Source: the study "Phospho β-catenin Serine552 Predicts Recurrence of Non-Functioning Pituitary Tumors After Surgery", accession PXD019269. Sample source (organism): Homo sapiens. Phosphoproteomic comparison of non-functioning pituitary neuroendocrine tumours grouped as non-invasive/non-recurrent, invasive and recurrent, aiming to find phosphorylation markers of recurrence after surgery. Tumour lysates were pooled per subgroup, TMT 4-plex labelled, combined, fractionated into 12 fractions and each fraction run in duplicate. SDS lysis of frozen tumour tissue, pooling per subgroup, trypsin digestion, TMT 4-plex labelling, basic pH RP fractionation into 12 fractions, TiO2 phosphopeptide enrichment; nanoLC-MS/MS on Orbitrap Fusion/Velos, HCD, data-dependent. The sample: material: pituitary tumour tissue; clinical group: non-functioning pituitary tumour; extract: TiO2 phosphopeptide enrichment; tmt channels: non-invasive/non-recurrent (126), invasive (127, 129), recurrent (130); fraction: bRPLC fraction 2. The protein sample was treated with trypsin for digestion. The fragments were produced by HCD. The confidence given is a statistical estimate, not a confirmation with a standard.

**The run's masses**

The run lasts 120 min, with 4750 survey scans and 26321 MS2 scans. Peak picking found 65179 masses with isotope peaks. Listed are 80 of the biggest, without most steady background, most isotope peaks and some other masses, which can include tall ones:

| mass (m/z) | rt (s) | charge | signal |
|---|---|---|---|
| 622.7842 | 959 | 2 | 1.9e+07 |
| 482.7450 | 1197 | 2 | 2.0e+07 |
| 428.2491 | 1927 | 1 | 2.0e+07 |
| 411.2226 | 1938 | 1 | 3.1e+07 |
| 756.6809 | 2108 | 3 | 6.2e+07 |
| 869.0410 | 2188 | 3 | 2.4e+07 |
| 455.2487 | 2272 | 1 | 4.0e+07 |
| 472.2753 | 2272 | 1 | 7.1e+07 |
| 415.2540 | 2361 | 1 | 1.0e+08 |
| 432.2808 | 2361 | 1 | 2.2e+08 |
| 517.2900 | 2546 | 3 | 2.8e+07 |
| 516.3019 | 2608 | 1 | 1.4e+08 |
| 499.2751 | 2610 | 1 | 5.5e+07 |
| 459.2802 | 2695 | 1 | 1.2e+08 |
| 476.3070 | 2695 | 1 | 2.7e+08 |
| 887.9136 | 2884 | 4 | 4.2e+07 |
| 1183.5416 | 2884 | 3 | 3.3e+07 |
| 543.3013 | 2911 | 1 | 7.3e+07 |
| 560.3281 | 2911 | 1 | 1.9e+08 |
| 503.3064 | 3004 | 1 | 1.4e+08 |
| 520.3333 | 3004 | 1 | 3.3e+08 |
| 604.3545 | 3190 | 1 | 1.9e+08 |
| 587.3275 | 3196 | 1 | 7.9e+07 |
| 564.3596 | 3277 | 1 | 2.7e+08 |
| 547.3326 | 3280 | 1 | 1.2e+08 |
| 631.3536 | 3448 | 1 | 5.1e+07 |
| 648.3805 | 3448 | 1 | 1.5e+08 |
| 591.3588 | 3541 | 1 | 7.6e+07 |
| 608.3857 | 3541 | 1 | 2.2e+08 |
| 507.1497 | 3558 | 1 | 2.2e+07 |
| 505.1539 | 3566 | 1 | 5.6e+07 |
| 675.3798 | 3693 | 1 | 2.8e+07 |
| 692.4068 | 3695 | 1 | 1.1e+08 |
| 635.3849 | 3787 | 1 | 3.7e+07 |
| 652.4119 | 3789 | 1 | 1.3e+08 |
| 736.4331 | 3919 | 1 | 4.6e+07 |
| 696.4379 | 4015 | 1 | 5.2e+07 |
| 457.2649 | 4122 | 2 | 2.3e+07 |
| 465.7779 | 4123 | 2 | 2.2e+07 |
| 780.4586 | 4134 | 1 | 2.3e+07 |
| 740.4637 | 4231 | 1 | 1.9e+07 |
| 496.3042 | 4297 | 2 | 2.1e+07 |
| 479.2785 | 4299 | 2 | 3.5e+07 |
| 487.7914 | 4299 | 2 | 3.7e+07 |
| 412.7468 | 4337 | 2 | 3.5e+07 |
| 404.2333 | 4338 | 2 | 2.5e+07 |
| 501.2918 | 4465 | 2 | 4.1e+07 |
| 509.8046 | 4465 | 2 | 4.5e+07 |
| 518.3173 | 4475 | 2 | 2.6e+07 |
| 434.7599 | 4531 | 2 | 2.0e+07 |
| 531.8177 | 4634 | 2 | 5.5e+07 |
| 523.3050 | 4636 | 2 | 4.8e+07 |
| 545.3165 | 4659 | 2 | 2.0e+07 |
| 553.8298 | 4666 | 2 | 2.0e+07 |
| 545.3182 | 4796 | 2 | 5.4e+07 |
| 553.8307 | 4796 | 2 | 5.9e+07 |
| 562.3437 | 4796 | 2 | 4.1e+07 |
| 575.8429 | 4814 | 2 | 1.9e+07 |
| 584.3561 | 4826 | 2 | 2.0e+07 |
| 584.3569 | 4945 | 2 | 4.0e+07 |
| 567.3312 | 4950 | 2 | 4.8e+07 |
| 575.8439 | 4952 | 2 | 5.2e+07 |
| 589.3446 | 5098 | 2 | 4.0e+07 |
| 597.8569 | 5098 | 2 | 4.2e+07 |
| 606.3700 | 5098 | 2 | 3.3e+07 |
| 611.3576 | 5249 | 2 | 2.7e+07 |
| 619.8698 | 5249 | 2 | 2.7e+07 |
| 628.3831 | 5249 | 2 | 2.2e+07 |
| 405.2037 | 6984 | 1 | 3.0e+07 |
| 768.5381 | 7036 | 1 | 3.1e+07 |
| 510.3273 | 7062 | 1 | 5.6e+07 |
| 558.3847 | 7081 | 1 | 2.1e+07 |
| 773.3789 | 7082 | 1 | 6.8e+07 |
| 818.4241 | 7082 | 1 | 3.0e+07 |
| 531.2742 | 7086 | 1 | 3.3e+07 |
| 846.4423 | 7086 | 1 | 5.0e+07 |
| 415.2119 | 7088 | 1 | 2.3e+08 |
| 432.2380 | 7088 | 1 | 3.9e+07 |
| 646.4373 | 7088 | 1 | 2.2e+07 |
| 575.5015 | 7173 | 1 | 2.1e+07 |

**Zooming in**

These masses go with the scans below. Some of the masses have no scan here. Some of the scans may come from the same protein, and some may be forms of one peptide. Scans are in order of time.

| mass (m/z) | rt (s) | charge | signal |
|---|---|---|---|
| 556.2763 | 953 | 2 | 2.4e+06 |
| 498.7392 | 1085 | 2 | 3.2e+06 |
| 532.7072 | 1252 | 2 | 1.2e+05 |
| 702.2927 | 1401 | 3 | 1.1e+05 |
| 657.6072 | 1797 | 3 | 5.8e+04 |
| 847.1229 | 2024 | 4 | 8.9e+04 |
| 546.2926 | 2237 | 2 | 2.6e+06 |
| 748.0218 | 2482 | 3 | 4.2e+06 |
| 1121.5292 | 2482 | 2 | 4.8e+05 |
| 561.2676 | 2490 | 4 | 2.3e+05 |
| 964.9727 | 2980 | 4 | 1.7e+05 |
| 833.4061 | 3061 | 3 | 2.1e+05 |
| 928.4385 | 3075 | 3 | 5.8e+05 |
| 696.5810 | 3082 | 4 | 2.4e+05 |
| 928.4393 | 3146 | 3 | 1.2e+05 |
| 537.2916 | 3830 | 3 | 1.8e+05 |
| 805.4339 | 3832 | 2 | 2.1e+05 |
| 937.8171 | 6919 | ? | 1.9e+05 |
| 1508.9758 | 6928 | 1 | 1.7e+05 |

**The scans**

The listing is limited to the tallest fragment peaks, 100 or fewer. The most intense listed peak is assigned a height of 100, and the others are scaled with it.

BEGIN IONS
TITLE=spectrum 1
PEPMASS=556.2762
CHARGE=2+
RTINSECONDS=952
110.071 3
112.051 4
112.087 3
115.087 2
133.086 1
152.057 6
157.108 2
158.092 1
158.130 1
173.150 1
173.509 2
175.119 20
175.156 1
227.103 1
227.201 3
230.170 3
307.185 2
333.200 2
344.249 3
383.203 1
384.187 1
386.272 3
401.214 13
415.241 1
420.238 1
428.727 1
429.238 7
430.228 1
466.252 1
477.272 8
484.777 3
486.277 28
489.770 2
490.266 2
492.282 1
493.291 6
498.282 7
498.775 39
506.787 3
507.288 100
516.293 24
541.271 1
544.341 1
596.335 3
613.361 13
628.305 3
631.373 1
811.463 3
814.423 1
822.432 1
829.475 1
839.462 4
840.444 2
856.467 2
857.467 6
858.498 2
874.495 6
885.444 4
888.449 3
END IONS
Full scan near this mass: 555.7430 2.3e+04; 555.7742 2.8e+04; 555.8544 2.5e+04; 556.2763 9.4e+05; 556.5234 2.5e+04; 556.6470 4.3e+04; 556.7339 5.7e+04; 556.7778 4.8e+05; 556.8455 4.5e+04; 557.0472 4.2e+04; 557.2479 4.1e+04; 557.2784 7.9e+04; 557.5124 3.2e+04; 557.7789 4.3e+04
Best candidate: (tmt)-RSAS(ph)PER
Assignment confidence: almost certain
Peak assignments:
p-98(2+): 507.288
y1: 175.119
b4-98: 613.361
y3: 401.214
b6-98: 839.462
b1: 386.272
y6-98: 628.305
cleaved tag: 230.170
immonium R-17: 112.087
y1-18: 157.108
b4-98(2+): 307.185
y3-17: 384.187
b6-98(2+): 420.238
y1-17: 158.092
PE internal: 227.103
y5-98: 541.271
b3: 544.341
y3-18: 383.203

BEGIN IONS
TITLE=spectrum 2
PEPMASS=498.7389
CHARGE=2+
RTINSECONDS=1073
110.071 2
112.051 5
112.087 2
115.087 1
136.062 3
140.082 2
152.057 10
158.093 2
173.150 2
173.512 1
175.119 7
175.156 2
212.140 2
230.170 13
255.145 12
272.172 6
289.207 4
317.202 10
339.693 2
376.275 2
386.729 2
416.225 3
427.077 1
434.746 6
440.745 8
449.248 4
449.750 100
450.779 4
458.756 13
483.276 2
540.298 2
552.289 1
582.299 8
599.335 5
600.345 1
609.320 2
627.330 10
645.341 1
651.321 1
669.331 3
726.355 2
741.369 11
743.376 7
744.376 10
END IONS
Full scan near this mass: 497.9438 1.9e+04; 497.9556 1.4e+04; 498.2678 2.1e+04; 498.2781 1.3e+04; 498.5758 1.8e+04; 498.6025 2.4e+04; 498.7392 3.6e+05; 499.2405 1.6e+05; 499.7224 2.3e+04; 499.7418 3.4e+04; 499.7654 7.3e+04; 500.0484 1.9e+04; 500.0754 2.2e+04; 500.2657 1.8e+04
Best candidate: (tmt)-SPS(ph)GSPR
Assignment confidence: highly likely
Peak assignments:
p-98(2+): 449.750
cleaved tag: 230.170
y2-17: 255.145
b5-98: 627.330
b1: 317.202
y6-98: 582.299
y1: 175.119
y2: 272.172
a1: 289.207
y4: 416.225
y1-17: 158.093
b4-98: 540.298
b3-98: 483.276
immonium R-17: 112.087

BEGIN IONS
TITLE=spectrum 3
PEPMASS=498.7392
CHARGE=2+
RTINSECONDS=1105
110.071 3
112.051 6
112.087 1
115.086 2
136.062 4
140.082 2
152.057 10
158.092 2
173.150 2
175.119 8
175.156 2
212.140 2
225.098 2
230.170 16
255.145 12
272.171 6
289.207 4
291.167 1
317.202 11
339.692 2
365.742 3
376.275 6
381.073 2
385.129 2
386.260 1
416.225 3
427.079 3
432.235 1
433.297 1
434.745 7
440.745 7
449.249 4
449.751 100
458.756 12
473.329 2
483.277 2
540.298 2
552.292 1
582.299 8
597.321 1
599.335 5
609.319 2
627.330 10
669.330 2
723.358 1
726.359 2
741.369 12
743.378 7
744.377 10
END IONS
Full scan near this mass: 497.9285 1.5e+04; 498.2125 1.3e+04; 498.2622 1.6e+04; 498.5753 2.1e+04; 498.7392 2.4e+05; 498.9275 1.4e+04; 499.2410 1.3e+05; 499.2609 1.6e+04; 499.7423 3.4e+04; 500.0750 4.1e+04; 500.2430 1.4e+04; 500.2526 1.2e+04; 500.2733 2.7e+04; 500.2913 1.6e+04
The same precursor as scan 2. The peaks in common include scan 2's b1, y1, y2 and y4.
Best candidate: (tmt)-SPS(ph)GSPR
Assignment confidence: highly likely
Peak assignments:
p-98(2+): 449.751
cleaved tag: 230.170
y2-17: 255.145
b1: 317.202
b5-98: 627.330
y1: 175.119
y6-98: 582.299
y2: 272.171
a1: 289.207
y4: 416.225
b4-98: 540.298
y1-17: 158.092
b3-98: 483.277
immonium R-17: 112.087
a2: 386.260

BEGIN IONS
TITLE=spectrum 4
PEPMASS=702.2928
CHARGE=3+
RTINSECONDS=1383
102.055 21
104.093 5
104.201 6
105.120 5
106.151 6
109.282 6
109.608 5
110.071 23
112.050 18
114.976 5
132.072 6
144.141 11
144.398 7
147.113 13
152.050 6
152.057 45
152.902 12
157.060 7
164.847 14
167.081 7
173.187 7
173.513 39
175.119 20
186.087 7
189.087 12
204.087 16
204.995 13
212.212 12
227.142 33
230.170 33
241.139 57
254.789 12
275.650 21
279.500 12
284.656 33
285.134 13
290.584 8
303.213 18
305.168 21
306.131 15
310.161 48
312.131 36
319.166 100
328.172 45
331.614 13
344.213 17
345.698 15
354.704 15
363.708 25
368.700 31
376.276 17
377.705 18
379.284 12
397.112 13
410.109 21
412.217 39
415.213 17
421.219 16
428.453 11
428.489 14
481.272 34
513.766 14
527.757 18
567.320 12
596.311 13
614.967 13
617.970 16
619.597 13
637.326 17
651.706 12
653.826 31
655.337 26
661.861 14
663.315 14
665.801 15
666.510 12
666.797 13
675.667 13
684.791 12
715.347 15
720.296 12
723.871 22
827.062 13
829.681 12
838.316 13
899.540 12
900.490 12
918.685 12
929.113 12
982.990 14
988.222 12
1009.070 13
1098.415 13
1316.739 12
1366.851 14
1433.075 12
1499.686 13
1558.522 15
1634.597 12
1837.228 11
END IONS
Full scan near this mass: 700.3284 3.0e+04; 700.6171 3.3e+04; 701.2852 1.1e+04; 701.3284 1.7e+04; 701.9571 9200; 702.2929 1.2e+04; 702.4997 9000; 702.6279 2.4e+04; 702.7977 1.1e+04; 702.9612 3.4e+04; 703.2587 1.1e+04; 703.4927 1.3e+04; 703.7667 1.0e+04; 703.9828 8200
Best candidate: (tmt)-GGHSSVSTESESSSFHS(ph)S
Assignment confidence: more likely than not
Runners-up: (tmt)-GGHSSVSTESESSS(ph)FHSS - less likely
The fragments leave the site open.
Peak assignments, taking the likeliest candidate:
b5-18(2+): 319.166
b3(2+): 241.139
b5(2+): 328.172
b7-18(2+): 412.217
y3-98: 312.131
b3: 481.272
b4(2+): 284.656
cleaved tag: 230.170
b6-18(2+): 368.700
b5: 655.337
immonium H: 110.071
y3: 410.109
b4-18(2+): 275.650
immonium E: 102.055
b6(2+): 377.705
b2: 344.213
b5-18: 637.326
b7(2+): 421.219
y7-98: 720.296

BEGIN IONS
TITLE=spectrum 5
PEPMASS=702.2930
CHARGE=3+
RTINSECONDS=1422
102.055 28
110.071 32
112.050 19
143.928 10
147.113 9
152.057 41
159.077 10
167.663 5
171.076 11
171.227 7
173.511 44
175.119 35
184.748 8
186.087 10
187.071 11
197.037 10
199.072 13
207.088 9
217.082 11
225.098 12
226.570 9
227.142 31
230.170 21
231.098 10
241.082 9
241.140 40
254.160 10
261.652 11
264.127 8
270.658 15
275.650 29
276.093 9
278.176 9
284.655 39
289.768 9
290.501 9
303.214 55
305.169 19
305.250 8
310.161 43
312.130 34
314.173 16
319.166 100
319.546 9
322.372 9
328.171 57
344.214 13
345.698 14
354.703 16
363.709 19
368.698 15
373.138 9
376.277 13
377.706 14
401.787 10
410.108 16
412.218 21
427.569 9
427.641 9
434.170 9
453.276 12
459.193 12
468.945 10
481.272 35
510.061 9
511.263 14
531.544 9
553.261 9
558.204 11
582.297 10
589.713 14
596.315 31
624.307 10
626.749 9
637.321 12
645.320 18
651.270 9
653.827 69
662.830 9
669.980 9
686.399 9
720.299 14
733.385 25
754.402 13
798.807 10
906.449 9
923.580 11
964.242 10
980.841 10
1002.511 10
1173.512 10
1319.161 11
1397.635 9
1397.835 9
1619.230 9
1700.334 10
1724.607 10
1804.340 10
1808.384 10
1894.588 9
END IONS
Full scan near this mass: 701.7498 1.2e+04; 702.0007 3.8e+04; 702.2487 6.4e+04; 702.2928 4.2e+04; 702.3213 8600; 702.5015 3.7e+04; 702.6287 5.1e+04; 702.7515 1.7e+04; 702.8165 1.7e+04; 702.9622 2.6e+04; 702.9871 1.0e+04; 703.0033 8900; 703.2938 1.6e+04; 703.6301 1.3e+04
Best candidate: (tmt)-GGHSSVSTESESSSFHS(ph)S
Assignment confidence: about even
Runners-up: (tmt)-GGHSSVS(ph)TESESSSFHSS - less likely; (tmt)-GGHSSVSTESES(ph)SSFHSS - less likely
The fragments leave the site open.
Peak assignments, taking the likeliest candidate:
b5-18(2+): 319.166
b5(2+): 328.171
b3(2+): 241.140
b4(2+): 284.655
b3: 481.272
y3-98: 312.130
immonium H: 110.071
b4-18(2+): 275.650
immonium E: 102.055
cleaved tag: 230.170
b7-18(2+): 412.218
y3: 410.108
b6-18(2+): 368.698
b6(2+): 377.706
y7-98: 720.299
b2: 344.214
b6: 754.402
b5-18: 637.321
a3: 453.276

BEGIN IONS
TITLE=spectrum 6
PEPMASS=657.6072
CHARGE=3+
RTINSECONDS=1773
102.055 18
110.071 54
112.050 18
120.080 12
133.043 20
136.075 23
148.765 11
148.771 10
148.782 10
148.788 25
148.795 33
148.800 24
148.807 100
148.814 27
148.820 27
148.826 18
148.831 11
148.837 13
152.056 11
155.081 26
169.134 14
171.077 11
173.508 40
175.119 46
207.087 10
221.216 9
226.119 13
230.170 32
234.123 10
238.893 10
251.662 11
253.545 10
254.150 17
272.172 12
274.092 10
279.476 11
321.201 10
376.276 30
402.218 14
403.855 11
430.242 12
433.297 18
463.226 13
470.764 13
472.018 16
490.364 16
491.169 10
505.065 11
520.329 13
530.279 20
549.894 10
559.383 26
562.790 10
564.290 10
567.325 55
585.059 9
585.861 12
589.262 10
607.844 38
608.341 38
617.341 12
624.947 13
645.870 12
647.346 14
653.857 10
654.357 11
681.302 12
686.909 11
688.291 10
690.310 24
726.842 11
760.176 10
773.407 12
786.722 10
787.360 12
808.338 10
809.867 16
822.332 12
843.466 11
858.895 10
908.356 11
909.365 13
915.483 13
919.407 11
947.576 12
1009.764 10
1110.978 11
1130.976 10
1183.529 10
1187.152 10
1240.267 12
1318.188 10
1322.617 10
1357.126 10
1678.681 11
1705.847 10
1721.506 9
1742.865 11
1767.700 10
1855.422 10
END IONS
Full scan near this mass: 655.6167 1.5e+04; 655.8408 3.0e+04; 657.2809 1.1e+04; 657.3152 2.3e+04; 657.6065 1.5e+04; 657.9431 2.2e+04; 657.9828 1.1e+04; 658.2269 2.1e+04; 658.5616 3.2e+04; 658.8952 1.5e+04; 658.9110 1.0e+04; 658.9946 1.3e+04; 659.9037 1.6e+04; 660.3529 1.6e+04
Best candidate: (tmt)-GDQC(cam)C(cam)YS(ph)HSPPTPR
Assignment confidence: more likely than not
Runners-up: (tmt)-GDQC(cam)C(cam)Y(ph)SHSPPTPR - less likely; (tmt)-GDQC(cam)C(cam)YSHS(ph)PPTPR - less likely
The fragments leave the site open.
Peak assignments, taking the likeliest candidate:
y5: 567.325
immonium H: 110.071
y1: 175.119
cleaved tag: 230.170
b4: 690.310
immonium Y: 136.075
b3: 530.279
immonium C(cam): 133.043
b2: 402.218
p-98(3+): 624.947
y2: 272.172
y7-18: 773.407
y6: 654.357
y10-98: 1183.529

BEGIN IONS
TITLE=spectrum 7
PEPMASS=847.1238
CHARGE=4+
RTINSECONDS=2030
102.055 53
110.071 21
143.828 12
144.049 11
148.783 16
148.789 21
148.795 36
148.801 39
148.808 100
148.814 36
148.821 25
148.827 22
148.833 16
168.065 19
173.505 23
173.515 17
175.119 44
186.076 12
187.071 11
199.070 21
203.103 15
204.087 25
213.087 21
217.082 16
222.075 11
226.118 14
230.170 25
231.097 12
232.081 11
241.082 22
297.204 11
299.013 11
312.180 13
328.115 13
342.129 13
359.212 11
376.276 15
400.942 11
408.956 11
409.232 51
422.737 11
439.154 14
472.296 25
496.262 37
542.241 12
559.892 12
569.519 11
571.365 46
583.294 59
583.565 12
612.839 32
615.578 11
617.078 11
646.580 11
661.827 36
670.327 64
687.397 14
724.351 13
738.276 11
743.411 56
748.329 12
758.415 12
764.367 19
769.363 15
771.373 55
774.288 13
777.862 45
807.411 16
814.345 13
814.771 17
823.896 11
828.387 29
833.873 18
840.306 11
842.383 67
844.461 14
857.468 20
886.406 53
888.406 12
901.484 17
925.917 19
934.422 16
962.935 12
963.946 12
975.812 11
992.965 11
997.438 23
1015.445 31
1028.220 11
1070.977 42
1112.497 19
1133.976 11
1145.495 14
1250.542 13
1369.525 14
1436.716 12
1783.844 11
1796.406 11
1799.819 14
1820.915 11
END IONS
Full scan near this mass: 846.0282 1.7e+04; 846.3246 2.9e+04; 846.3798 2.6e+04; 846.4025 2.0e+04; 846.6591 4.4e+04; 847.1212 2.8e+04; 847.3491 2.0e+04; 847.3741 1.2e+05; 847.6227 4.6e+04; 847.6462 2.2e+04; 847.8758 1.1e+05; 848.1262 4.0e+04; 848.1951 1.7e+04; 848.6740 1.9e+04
Best candidate: (tmt)-ELVGDTGSQEGDHEPSGSETEEDTSSSPHR
Assignment confidence: almost certain
Peak assignments:
b14(2+): 842.383
y6: 670.327
y5: 583.294
b5: 743.411
y7: 771.373
immonium E: 102.055
y8: 886.406
y3: 409.232
b3: 571.365
b13(2+): 777.862
y1: 175.119
b19(2+): 1070.977
y4: 496.262
y9: 1015.445
b2: 472.296
cleaved tag: 230.170
y9-18: 997.438
DT-18 internal: 199.070
ET-18 internal: 213.087
immonium H: 110.071
b16-17(2+): 925.917
b20-18(2+): 1112.497
b14-17(2+): 833.873
b7: 901.484
b16(2+): 934.422
DT internal: 217.082
b13-17(2+): 769.363
ET-28 internal: 203.103
EGDH internal: 439.154
b6: 844.461
b22(2+): 1250.542
y2: 312.180
b17(2+): 962.935
ET internal: 231.097
EG internal: 187.071
b1: 359.212

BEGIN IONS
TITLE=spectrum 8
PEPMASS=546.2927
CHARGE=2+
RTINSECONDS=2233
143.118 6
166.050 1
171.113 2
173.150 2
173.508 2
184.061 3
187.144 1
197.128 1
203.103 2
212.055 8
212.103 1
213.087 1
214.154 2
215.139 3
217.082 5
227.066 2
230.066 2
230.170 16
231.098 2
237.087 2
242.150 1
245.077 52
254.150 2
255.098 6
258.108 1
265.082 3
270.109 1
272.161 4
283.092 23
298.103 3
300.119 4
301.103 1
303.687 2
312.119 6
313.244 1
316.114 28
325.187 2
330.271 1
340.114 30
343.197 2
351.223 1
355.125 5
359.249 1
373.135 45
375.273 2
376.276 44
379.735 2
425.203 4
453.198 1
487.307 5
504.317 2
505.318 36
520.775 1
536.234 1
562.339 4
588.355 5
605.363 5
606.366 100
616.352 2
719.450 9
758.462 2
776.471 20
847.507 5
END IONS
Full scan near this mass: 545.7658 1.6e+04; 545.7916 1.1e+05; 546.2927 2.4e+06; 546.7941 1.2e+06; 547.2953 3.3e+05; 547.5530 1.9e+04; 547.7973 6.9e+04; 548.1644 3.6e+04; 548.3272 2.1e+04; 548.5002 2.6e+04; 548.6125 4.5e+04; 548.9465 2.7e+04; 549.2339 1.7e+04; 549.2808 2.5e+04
Best candidate: ENELTEK(tmt)
Assignment confidence: more likely than not
Peak assignments:
y3: 606.366
b3: 373.135
y1: 376.276
y2: 505.318
cleaved tag: 230.170
y4: 719.450
y2-18: 487.307
y3-18: 588.355
b3-18: 355.125
LT internal: 215.139
TE internal: 231.098
b2-17: 227.066
TE-28 internal: 203.103
LT-18 internal: 197.128
y4-18(2+): 351.223
LT-28 internal: 187.144
y1-17: 359.249
TE-18 internal: 213.087

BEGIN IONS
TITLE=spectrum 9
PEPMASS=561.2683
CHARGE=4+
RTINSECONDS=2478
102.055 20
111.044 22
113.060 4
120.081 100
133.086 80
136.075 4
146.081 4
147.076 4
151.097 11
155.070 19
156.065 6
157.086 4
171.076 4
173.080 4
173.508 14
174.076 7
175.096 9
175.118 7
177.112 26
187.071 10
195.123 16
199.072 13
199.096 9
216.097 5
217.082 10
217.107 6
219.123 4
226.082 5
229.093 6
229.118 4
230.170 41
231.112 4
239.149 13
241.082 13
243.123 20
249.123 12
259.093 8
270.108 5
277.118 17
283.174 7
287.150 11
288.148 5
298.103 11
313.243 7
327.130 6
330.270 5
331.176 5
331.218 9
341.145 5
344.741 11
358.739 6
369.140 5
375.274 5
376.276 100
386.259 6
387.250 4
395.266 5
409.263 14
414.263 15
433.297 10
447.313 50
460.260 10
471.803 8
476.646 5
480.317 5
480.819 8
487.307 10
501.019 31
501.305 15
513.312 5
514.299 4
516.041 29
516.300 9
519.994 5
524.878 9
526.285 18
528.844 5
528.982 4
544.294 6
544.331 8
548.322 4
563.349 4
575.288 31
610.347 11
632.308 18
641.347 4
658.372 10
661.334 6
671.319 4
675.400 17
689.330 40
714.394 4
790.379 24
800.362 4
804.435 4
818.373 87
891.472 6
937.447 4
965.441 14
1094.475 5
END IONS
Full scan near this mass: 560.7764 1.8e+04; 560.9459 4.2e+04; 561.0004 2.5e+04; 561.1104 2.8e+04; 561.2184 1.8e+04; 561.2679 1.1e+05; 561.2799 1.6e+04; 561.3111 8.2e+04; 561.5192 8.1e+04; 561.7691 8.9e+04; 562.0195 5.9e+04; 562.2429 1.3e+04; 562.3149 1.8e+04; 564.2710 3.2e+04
Best candidate: (tmt)-TEDGGEFEEGASENNAK(tmt)
Assignment confidence: almost certain
Peak assignments:
immonium F: 120.081
y1: 376.276
b6: 818.373
y2: 447.313
cleaved tag: 230.170
b5: 689.330
b3: 575.288
a6: 790.379
immonium E: 102.055
b4: 632.308
y4: 675.400
b7: 965.441
y4-17: 658.372
b2: 460.260
b1: 331.218
y3-17: 544.331
a5: 661.334
y6: 891.472
GAS internal: 216.097
b8: 1094.475
b5-18: 671.319
b6-18: 800.362
a7: 937.447
y5: 804.435

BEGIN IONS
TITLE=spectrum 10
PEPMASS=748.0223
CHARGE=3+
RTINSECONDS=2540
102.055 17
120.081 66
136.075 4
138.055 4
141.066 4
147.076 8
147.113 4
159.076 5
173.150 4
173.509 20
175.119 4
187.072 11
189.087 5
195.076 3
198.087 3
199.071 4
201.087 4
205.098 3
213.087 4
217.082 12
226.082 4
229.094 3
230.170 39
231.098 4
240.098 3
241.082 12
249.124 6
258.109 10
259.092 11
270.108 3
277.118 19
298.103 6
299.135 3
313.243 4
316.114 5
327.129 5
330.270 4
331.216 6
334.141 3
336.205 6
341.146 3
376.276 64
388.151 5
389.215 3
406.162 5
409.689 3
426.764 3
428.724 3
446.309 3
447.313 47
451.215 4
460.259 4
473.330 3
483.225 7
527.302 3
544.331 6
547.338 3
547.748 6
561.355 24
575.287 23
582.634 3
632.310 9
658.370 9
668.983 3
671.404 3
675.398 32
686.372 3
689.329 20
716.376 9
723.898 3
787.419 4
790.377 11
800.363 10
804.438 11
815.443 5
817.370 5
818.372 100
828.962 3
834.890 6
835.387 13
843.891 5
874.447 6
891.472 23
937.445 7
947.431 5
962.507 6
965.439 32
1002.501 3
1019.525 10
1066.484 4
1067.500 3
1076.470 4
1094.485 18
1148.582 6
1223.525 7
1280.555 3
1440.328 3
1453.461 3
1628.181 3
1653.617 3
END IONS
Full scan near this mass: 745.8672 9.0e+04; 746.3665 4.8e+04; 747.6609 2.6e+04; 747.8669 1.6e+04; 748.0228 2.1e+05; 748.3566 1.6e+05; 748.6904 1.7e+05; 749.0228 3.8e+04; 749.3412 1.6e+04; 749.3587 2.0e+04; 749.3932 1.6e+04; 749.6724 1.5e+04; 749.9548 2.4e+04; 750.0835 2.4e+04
Same neutral mass as scan 9, at another charge. Shared peaks include that scan's b6, b7, b8, y1, y2, y4, y5 and y6.
Best candidate: (tmt)-TEDGGEFEEGASENNAK(tmt)
Assignment confidence: almost certain
Peak assignments:
b6: 818.372
immonium F: 120.081
y1: 376.276
y2: 447.313
cleaved tag: 230.170
b7: 965.439
y4: 675.398
y3: 561.355
y6: 891.472
b3: 575.287
b5: 689.329
EF internal: 277.118
b8: 1094.485
immonium E: 102.055
EE-18 internal: 241.082
SE internal: 217.082
a6: 790.377
y5: 804.438
GE internal: 187.072
EE internal: 259.092
y8: 1019.525
b6-18: 800.363
EGA internal: 258.109
b4: 632.310
y4-17: 658.370
a7: 937.445
b9: 1223.525
EEG-18 internal: 298.103
y6-17: 874.447
EF-28 internal: 249.124
y3-17: 544.331
y7: 962.507
b1: 331.216
y9: 1148.582
b7-18: 947.431
SE-28 internal: 189.087
AS internal: 159.076
EEG internal: 316.114
EFE-18 internal: 388.151
EFE internal: 406.162
b2: 460.259
a8: 1066.484
AS-18 internal: 141.066
SE-18 internal: 199.071
EE-28 internal: 231.098
b8-18: 1076.470
y5-17: 787.419
y8-17: 1002.501
GEF internal: 334.141
NN internal: 229.094
EGA-18 internal: 240.098
b10: 1280.555

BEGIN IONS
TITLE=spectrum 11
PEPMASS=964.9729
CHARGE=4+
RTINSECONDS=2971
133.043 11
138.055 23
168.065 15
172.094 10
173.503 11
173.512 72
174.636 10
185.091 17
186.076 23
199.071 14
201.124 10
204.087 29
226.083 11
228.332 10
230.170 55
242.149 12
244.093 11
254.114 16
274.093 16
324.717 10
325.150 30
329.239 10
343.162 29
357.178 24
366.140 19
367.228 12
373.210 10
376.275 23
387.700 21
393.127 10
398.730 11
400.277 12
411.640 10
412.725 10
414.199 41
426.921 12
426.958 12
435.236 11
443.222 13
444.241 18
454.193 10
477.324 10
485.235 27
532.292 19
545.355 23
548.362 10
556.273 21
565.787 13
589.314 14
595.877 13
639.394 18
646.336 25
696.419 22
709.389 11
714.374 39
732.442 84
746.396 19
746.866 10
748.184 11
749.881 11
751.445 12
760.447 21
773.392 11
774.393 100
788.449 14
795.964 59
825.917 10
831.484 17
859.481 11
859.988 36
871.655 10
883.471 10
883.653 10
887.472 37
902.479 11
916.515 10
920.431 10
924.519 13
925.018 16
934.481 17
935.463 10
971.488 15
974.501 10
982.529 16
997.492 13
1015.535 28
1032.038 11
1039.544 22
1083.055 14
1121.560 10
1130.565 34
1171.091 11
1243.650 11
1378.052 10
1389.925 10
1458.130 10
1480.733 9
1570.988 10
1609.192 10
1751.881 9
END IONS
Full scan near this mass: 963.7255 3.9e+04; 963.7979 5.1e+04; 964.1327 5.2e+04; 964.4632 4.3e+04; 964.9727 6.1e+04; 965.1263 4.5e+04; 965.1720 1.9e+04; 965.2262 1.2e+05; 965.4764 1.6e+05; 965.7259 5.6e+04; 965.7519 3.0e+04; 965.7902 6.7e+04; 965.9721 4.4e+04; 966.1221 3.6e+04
Best candidate: (tmt)-GTGSGGQLQDLDC(cam)SSSDDEGAAQNSTK(tmt)PSATK(tmt)
Assignment confidence: almost certain
Peak assignments:
b7: 774.393
y5: 732.442
y11(2+): 795.964
cleaved tag: 230.170
b8: 887.472
y13(2+): 859.988
b10: 1130.565
b9: 1015.535
QLQD internal: 485.235
b6: 646.336
LQD internal: 357.178
y1: 376.275
y6(2+): 545.355
y16(2+): 1039.544
y9(2+): 696.419
y10(2+): 760.447
a7: 746.396
b4: 532.292
y8(2+): 639.394
y12(2+): 831.484
y14(2+) iso1: 925.018
y17(2+): 1083.055
b5: 589.314
y14(2+): 924.519
y7(2+): 595.877
y10-18(2+): 751.445
b11: 1243.650
immonium C(cam): 133.043
a8: 859.481
y3: 548.362
y2: 477.324

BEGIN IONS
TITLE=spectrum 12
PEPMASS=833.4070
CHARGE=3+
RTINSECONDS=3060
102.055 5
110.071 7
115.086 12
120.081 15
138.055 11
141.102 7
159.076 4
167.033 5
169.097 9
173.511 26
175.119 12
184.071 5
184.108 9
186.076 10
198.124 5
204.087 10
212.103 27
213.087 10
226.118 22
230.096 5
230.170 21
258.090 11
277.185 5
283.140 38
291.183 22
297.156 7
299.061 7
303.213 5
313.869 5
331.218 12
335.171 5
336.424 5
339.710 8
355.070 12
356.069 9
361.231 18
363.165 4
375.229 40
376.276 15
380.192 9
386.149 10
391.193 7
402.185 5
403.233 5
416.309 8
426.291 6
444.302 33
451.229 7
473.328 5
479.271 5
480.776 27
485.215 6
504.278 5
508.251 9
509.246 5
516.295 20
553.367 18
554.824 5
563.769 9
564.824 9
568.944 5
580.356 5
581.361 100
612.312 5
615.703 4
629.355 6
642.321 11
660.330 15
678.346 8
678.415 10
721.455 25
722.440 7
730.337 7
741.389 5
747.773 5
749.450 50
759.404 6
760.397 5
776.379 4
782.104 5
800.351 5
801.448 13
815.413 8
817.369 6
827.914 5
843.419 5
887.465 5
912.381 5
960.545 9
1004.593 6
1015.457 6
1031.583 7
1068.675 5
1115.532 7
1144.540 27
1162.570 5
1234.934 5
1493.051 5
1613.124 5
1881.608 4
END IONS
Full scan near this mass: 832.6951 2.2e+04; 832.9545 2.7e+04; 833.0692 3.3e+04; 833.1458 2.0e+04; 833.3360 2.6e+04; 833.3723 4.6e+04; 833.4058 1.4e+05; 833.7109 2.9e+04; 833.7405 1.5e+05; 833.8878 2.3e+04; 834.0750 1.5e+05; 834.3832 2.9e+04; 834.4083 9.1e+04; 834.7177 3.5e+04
Best candidate: (tmt)-TLHPAPNAPQPC(cam)QVSS(ph)LSER
Assignment confidence: about even
Runners-up: (tmt)-TLHPAPNAPQPC(cam)QVS(ph)SLSER - about even
The fragments leave the site open.
Peak assignments, taking the likeliest candidate:
b3: 581.361
b5: 749.450
b5(2+): 375.229
APN internal: 283.140
b2: 444.302
PN internal: 212.103
y10-98: 1144.540
b7(2+): 480.776
a5: 721.455
PQ internal: 226.118
b3(2+): 291.183
cleaved tag: 230.170
b8(2+): 516.295
a3: 553.367
y6-98: 660.330
b1: 331.218
y1: 175.119
PC(cam) internal: 258.090
b4: 678.415
QPC(cam) internal: 386.149
PNAPQ internal: 508.251
b7: 960.545
b9(2+): 564.824
PA internal: 169.097
PN-28 internal: 184.108
PAPN internal: 380.192
a2: 416.309
b4(2+): 339.710
APQ internal: 297.156
immonium H: 110.071
b8: 1031.583
y3: 391.193
PA-28 internal: 141.102
PAPNA internal: 451.229
y7-98: 759.404
PC(cam)QV internal: 485.215
b2-18: 426.291
PC(cam)-28 internal: 230.096
immonium E: 102.055
y4: 504.278
PQ-28 internal: 198.124
y8-98: 887.465

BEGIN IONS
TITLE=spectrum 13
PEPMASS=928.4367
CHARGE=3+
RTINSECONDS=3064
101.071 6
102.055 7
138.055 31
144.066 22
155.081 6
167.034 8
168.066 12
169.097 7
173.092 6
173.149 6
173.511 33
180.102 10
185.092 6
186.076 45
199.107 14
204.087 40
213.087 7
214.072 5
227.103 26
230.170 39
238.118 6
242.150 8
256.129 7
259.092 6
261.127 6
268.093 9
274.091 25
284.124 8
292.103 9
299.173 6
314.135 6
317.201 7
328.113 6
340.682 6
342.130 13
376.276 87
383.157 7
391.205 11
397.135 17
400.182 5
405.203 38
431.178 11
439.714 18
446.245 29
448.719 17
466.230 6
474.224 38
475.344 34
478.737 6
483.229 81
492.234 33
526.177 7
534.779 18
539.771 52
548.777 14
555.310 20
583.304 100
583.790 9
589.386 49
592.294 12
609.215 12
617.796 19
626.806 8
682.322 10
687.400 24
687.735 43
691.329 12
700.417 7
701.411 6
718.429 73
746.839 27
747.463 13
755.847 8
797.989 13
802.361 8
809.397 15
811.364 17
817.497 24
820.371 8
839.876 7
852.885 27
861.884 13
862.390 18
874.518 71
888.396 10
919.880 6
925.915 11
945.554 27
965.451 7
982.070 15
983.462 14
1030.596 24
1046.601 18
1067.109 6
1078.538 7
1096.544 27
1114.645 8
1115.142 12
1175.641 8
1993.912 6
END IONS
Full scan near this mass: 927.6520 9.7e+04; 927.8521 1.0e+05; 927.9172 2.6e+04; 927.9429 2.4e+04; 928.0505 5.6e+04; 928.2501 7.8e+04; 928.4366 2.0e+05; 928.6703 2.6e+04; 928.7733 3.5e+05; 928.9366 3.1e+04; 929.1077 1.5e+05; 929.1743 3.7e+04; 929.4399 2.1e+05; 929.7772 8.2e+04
Best candidate: (tmt)-SEHPESSLSS(ph)EEETAGVENVK(tmt)
Assignment confidence: highly likely
Runners-up: (tmt)-SEHPESSLS(ph)SEEETAGVENVK(tmt) - less likely
The fragments leave the site open.
Peak assignments, taking the likeliest candidate:
b3: 583.304
y1: 376.276
b7-18(2+): 483.229
y4: 718.429
y6: 874.518
b8-18(2+): 539.771
y3: 589.386
cleaved tag: 230.170
b5(2+): 405.203
y2: 475.344
b7(2+): 492.234
b2: 446.245
y7: 945.554
b8: 1096.544
PE internal: 227.103
y5: 817.497
a3: 555.310
b6-18(2+): 439.714
y8: 1046.601
b6(2+): 448.719
b5: 809.397
PE-28 internal: 199.107
b7: 983.462
b8(2+): 548.777
b11-98(2+): 691.329
b9(2+): 592.294
EETA internal: 431.178
b10-98(2+): 626.806
b13-98(2+): 820.371
y9: 1175.641
b12-98(2+): 755.847
b8-18: 1078.538
immonium E: 102.055
y4-18: 700.417
b7-18: 965.451
b1: 317.201
PES internal: 314.135
TA internal: 173.092
EE internal: 259.092
b4(2+): 340.682
b14(2+): 919.880
TA-18 internal: 155.081
GVEN internal: 400.182

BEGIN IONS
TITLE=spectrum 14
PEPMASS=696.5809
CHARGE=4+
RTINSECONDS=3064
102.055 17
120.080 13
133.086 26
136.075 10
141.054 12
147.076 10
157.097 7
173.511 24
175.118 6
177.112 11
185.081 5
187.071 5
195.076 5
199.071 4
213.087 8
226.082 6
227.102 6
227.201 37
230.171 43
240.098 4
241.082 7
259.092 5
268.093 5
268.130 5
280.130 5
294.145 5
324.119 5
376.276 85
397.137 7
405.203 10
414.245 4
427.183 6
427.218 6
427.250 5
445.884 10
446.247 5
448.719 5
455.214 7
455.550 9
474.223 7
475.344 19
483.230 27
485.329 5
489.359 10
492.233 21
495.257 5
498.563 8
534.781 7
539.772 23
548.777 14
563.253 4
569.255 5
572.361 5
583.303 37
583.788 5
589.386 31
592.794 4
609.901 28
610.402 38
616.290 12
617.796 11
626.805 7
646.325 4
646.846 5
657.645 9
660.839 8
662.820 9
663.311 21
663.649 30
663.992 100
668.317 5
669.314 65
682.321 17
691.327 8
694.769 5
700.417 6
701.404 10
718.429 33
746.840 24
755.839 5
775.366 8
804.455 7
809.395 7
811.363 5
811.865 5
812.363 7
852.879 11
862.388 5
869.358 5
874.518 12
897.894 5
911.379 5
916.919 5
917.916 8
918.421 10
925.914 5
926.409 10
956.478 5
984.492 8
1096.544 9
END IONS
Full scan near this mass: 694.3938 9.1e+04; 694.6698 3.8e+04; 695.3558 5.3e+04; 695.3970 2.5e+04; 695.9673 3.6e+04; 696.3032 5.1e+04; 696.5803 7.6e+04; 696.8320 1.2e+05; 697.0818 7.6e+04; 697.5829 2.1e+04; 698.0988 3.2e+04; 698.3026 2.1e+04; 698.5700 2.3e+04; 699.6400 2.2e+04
Best candidate: (tmt)-SEHPESSLSS(ph)EEETAGVENVK(tmt)
Assignment confidence: about even
Runners-up: (tmt)-SEHPESSLS(ph)SEEETAGVENVK(tmt) - about even; (tmt)-SEHPESS(ph)LSSEEETAGVENVK(tmt) - less likely
The fragments leave the site open.
Peak assignments, taking the likeliest candidate:
y1: 376.276
cleaved tag: 230.171
b3: 583.303
y4: 718.429
y3: 589.386
b7-18(2+): 483.230
b8-18(2+): 539.772
b7(2+): 492.233
y2: 475.344
immonium E: 102.055
b8(2+): 548.777
y6: 874.518
b5(2+): 405.203
y4-17: 701.404
b8: 1096.544
b11-98(2+): 691.327
b10-98(2+): 626.805
b5: 809.395
y4-18: 700.417
b6(2+): 448.719
b12-98(2+): 755.839
b13(2+): 869.358
b2: 446.247
y3-17: 572.361

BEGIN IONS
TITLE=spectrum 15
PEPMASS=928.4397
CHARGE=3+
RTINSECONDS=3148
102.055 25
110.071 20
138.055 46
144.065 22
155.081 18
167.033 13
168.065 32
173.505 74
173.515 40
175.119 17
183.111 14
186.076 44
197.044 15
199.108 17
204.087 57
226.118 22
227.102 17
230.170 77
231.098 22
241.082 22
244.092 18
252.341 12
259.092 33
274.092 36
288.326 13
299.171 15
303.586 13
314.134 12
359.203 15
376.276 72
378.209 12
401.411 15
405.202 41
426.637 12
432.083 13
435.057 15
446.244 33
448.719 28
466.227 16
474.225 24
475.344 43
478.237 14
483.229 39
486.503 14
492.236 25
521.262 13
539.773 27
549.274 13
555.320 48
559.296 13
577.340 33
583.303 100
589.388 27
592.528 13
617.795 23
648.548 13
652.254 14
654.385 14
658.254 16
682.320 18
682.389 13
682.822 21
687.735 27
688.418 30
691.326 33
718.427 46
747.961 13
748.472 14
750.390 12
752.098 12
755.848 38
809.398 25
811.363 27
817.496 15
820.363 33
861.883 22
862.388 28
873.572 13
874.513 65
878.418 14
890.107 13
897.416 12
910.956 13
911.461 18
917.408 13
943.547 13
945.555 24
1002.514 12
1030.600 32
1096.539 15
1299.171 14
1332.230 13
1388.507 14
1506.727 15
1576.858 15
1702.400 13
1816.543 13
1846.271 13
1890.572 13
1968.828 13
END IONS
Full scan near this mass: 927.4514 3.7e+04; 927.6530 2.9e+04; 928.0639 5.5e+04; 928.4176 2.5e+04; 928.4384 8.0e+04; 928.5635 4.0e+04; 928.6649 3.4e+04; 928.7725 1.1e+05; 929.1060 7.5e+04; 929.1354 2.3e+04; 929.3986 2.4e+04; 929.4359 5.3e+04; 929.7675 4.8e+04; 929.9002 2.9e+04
The same precursor as scan 13. A modification may sit on another residue here, which would move the fragments between the two sites. Shared peaks include that scan's b6(2+), y1, y2, y3, y4, y5, y6 and y7.
Best candidate: (tmt)-SEHPESS(ph)LSSEEETAGVENVK(tmt)
Assignment confidence: more likely than not
Runners-up: (tmt)-SEHPESSLS(ph)SEEETAGVENVK(tmt) - less likely; (tmt)-SEHPESSLSS(ph)EEETAGVENVK(tmt) - less likely
The fragments leave the site open.
Peak assignments, taking the likeliest candidate:
b3: 583.303
cleaved tag: 230.170
y1: 376.276
y6: 874.513
y4: 718.427
y2: 475.344
b5(2+): 405.202
b7-98(2+): 483.229
b12-98(2+): 755.848
b11-98(2+): 691.326
b13-98(2+): 820.363
b2: 446.244
b6(2+): 448.719
y3: 589.388
b8-98(2+): 539.773
immonium E: 102.055
b5: 809.398
y7: 945.555
immonium H: 110.071
y5: 817.496
b6-18: 878.418
PES internal: 314.134

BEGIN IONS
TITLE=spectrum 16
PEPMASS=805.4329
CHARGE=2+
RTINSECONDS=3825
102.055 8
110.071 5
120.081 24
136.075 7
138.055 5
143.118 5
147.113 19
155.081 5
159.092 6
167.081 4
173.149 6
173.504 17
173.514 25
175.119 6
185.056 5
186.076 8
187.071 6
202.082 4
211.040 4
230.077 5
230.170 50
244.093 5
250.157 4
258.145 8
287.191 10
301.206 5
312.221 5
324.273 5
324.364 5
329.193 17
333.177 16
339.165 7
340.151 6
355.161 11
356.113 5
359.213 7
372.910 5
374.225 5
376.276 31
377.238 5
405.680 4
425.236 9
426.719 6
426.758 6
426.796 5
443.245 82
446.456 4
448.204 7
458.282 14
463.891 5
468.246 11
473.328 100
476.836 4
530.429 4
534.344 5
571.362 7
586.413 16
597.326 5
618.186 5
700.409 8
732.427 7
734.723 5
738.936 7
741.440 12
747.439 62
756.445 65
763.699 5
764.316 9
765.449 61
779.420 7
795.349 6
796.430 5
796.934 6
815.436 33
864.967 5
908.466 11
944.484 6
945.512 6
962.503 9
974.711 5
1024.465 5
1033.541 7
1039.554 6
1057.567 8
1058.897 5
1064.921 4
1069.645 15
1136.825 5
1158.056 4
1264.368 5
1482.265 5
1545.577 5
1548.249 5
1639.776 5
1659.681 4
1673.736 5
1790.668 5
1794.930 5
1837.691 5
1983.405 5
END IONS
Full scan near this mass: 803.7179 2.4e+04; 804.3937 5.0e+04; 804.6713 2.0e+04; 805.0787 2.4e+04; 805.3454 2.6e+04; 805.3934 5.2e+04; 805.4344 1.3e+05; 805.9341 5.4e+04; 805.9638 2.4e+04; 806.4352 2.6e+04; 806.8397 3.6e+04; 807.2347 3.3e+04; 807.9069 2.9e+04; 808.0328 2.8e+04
Best candidate: (tmt)-GSS(ph)PGSLEIPK(tmt)
Assignment confidence: almost certain
Peak assignments:
y2: 473.328
b3-98: 443.245
p-98(2+): 756.445
cleaved tag: 230.170
y1: 376.276
y3: 586.413
y8: 1069.645
b1: 287.191
b6-18: 764.316
GSL internal: 258.145
immonium E: 102.055
b9-98: 1039.554
p-18(2+) iso1: 796.934
PGSLEI internal: 597.326
p-18(2+): 796.430
b2: 374.225

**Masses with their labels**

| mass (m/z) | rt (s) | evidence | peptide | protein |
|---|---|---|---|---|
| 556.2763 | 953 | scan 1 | (tmt)-RSAS(ph)PER | SRSF7 |
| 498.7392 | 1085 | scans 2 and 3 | (tmt)-SPS(ph)GSPR | SRSF7 |
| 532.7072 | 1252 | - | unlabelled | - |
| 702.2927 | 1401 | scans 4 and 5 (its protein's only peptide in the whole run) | (tmt)-GGHSSVSTESESSSFHS(ph)S (uncertain) | CXCR4, if the peptide is right (rests on one peptide) |
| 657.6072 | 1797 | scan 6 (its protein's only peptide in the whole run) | (tmt)-GDQC(cam)C(cam)YS(ph)HSPPTPR (site uncertain) | TRMT1 (rests on one peptide) |
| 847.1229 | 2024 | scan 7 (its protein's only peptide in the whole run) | (tmt)-ELVGDTGSQEGDHEPSGSETEEDTSSSPHR | SMIM13 (rests on one peptide) |
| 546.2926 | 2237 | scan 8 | ENELTEK(tmt) (uncertain) | - |
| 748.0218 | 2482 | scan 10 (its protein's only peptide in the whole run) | (tmt)-TEDGGEFEEGASENNAK(tmt) | HTATSF1 (rests on one peptide) |
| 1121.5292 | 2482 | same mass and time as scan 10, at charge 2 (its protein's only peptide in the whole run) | (tmt)-TEDGGEFEEGASENNAK(tmt) | HTATSF1 (rests on one peptide) |
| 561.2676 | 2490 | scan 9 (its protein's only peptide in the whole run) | (tmt)-TEDGGEFEEGASENNAK(tmt) | HTATSF1 (rests on one peptide) |
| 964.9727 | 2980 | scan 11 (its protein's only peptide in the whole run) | (tmt)-GTGSGGQLQDLDC(cam)SSSDDEGAAQNSTK(tmt)PSATK(tmt) | SRPRA (rests on one peptide) |
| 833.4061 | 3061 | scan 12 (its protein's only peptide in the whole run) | (tmt)-TLHPAPNAPQPC(cam)QVSS(ph)LSER (site uncertain) | PLCD3 (rests on one peptide) |
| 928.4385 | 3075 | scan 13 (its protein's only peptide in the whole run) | (tmt)-SEHPESSLSS(ph)EEETAGVENVK(tmt) (site uncertain) | PTPRN2 (rests on one peptide) |
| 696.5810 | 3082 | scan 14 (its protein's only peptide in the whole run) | (tmt)-SEHPESSLSS(ph)EEETAGVENVK(tmt) (site uncertain) | PTPRN2 (rests on one peptide) |
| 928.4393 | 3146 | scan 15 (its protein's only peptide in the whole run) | (tmt)-SEHPESS(ph)LSSEEETAGVENVK(tmt) (site uncertain) | PTPRN2 (rests on one peptide) |
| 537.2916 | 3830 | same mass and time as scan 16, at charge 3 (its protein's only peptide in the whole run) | (tmt)-GSS(ph)PGSLEIPK(tmt) | RALGAPA1 (rests on one peptide) |
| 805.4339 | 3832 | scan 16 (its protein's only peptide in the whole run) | (tmt)-GSS(ph)PGSLEIPK(tmt) | RALGAPA1 (rests on one peptide) |
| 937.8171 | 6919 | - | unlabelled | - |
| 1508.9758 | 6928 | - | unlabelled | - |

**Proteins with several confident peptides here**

- Scans 1, 2 and 3: 2 peptides of Serine/arginine-rich splicing factor 7 (SRSF7, Q16629). These scans cover residues 223-236 of its 238 residues.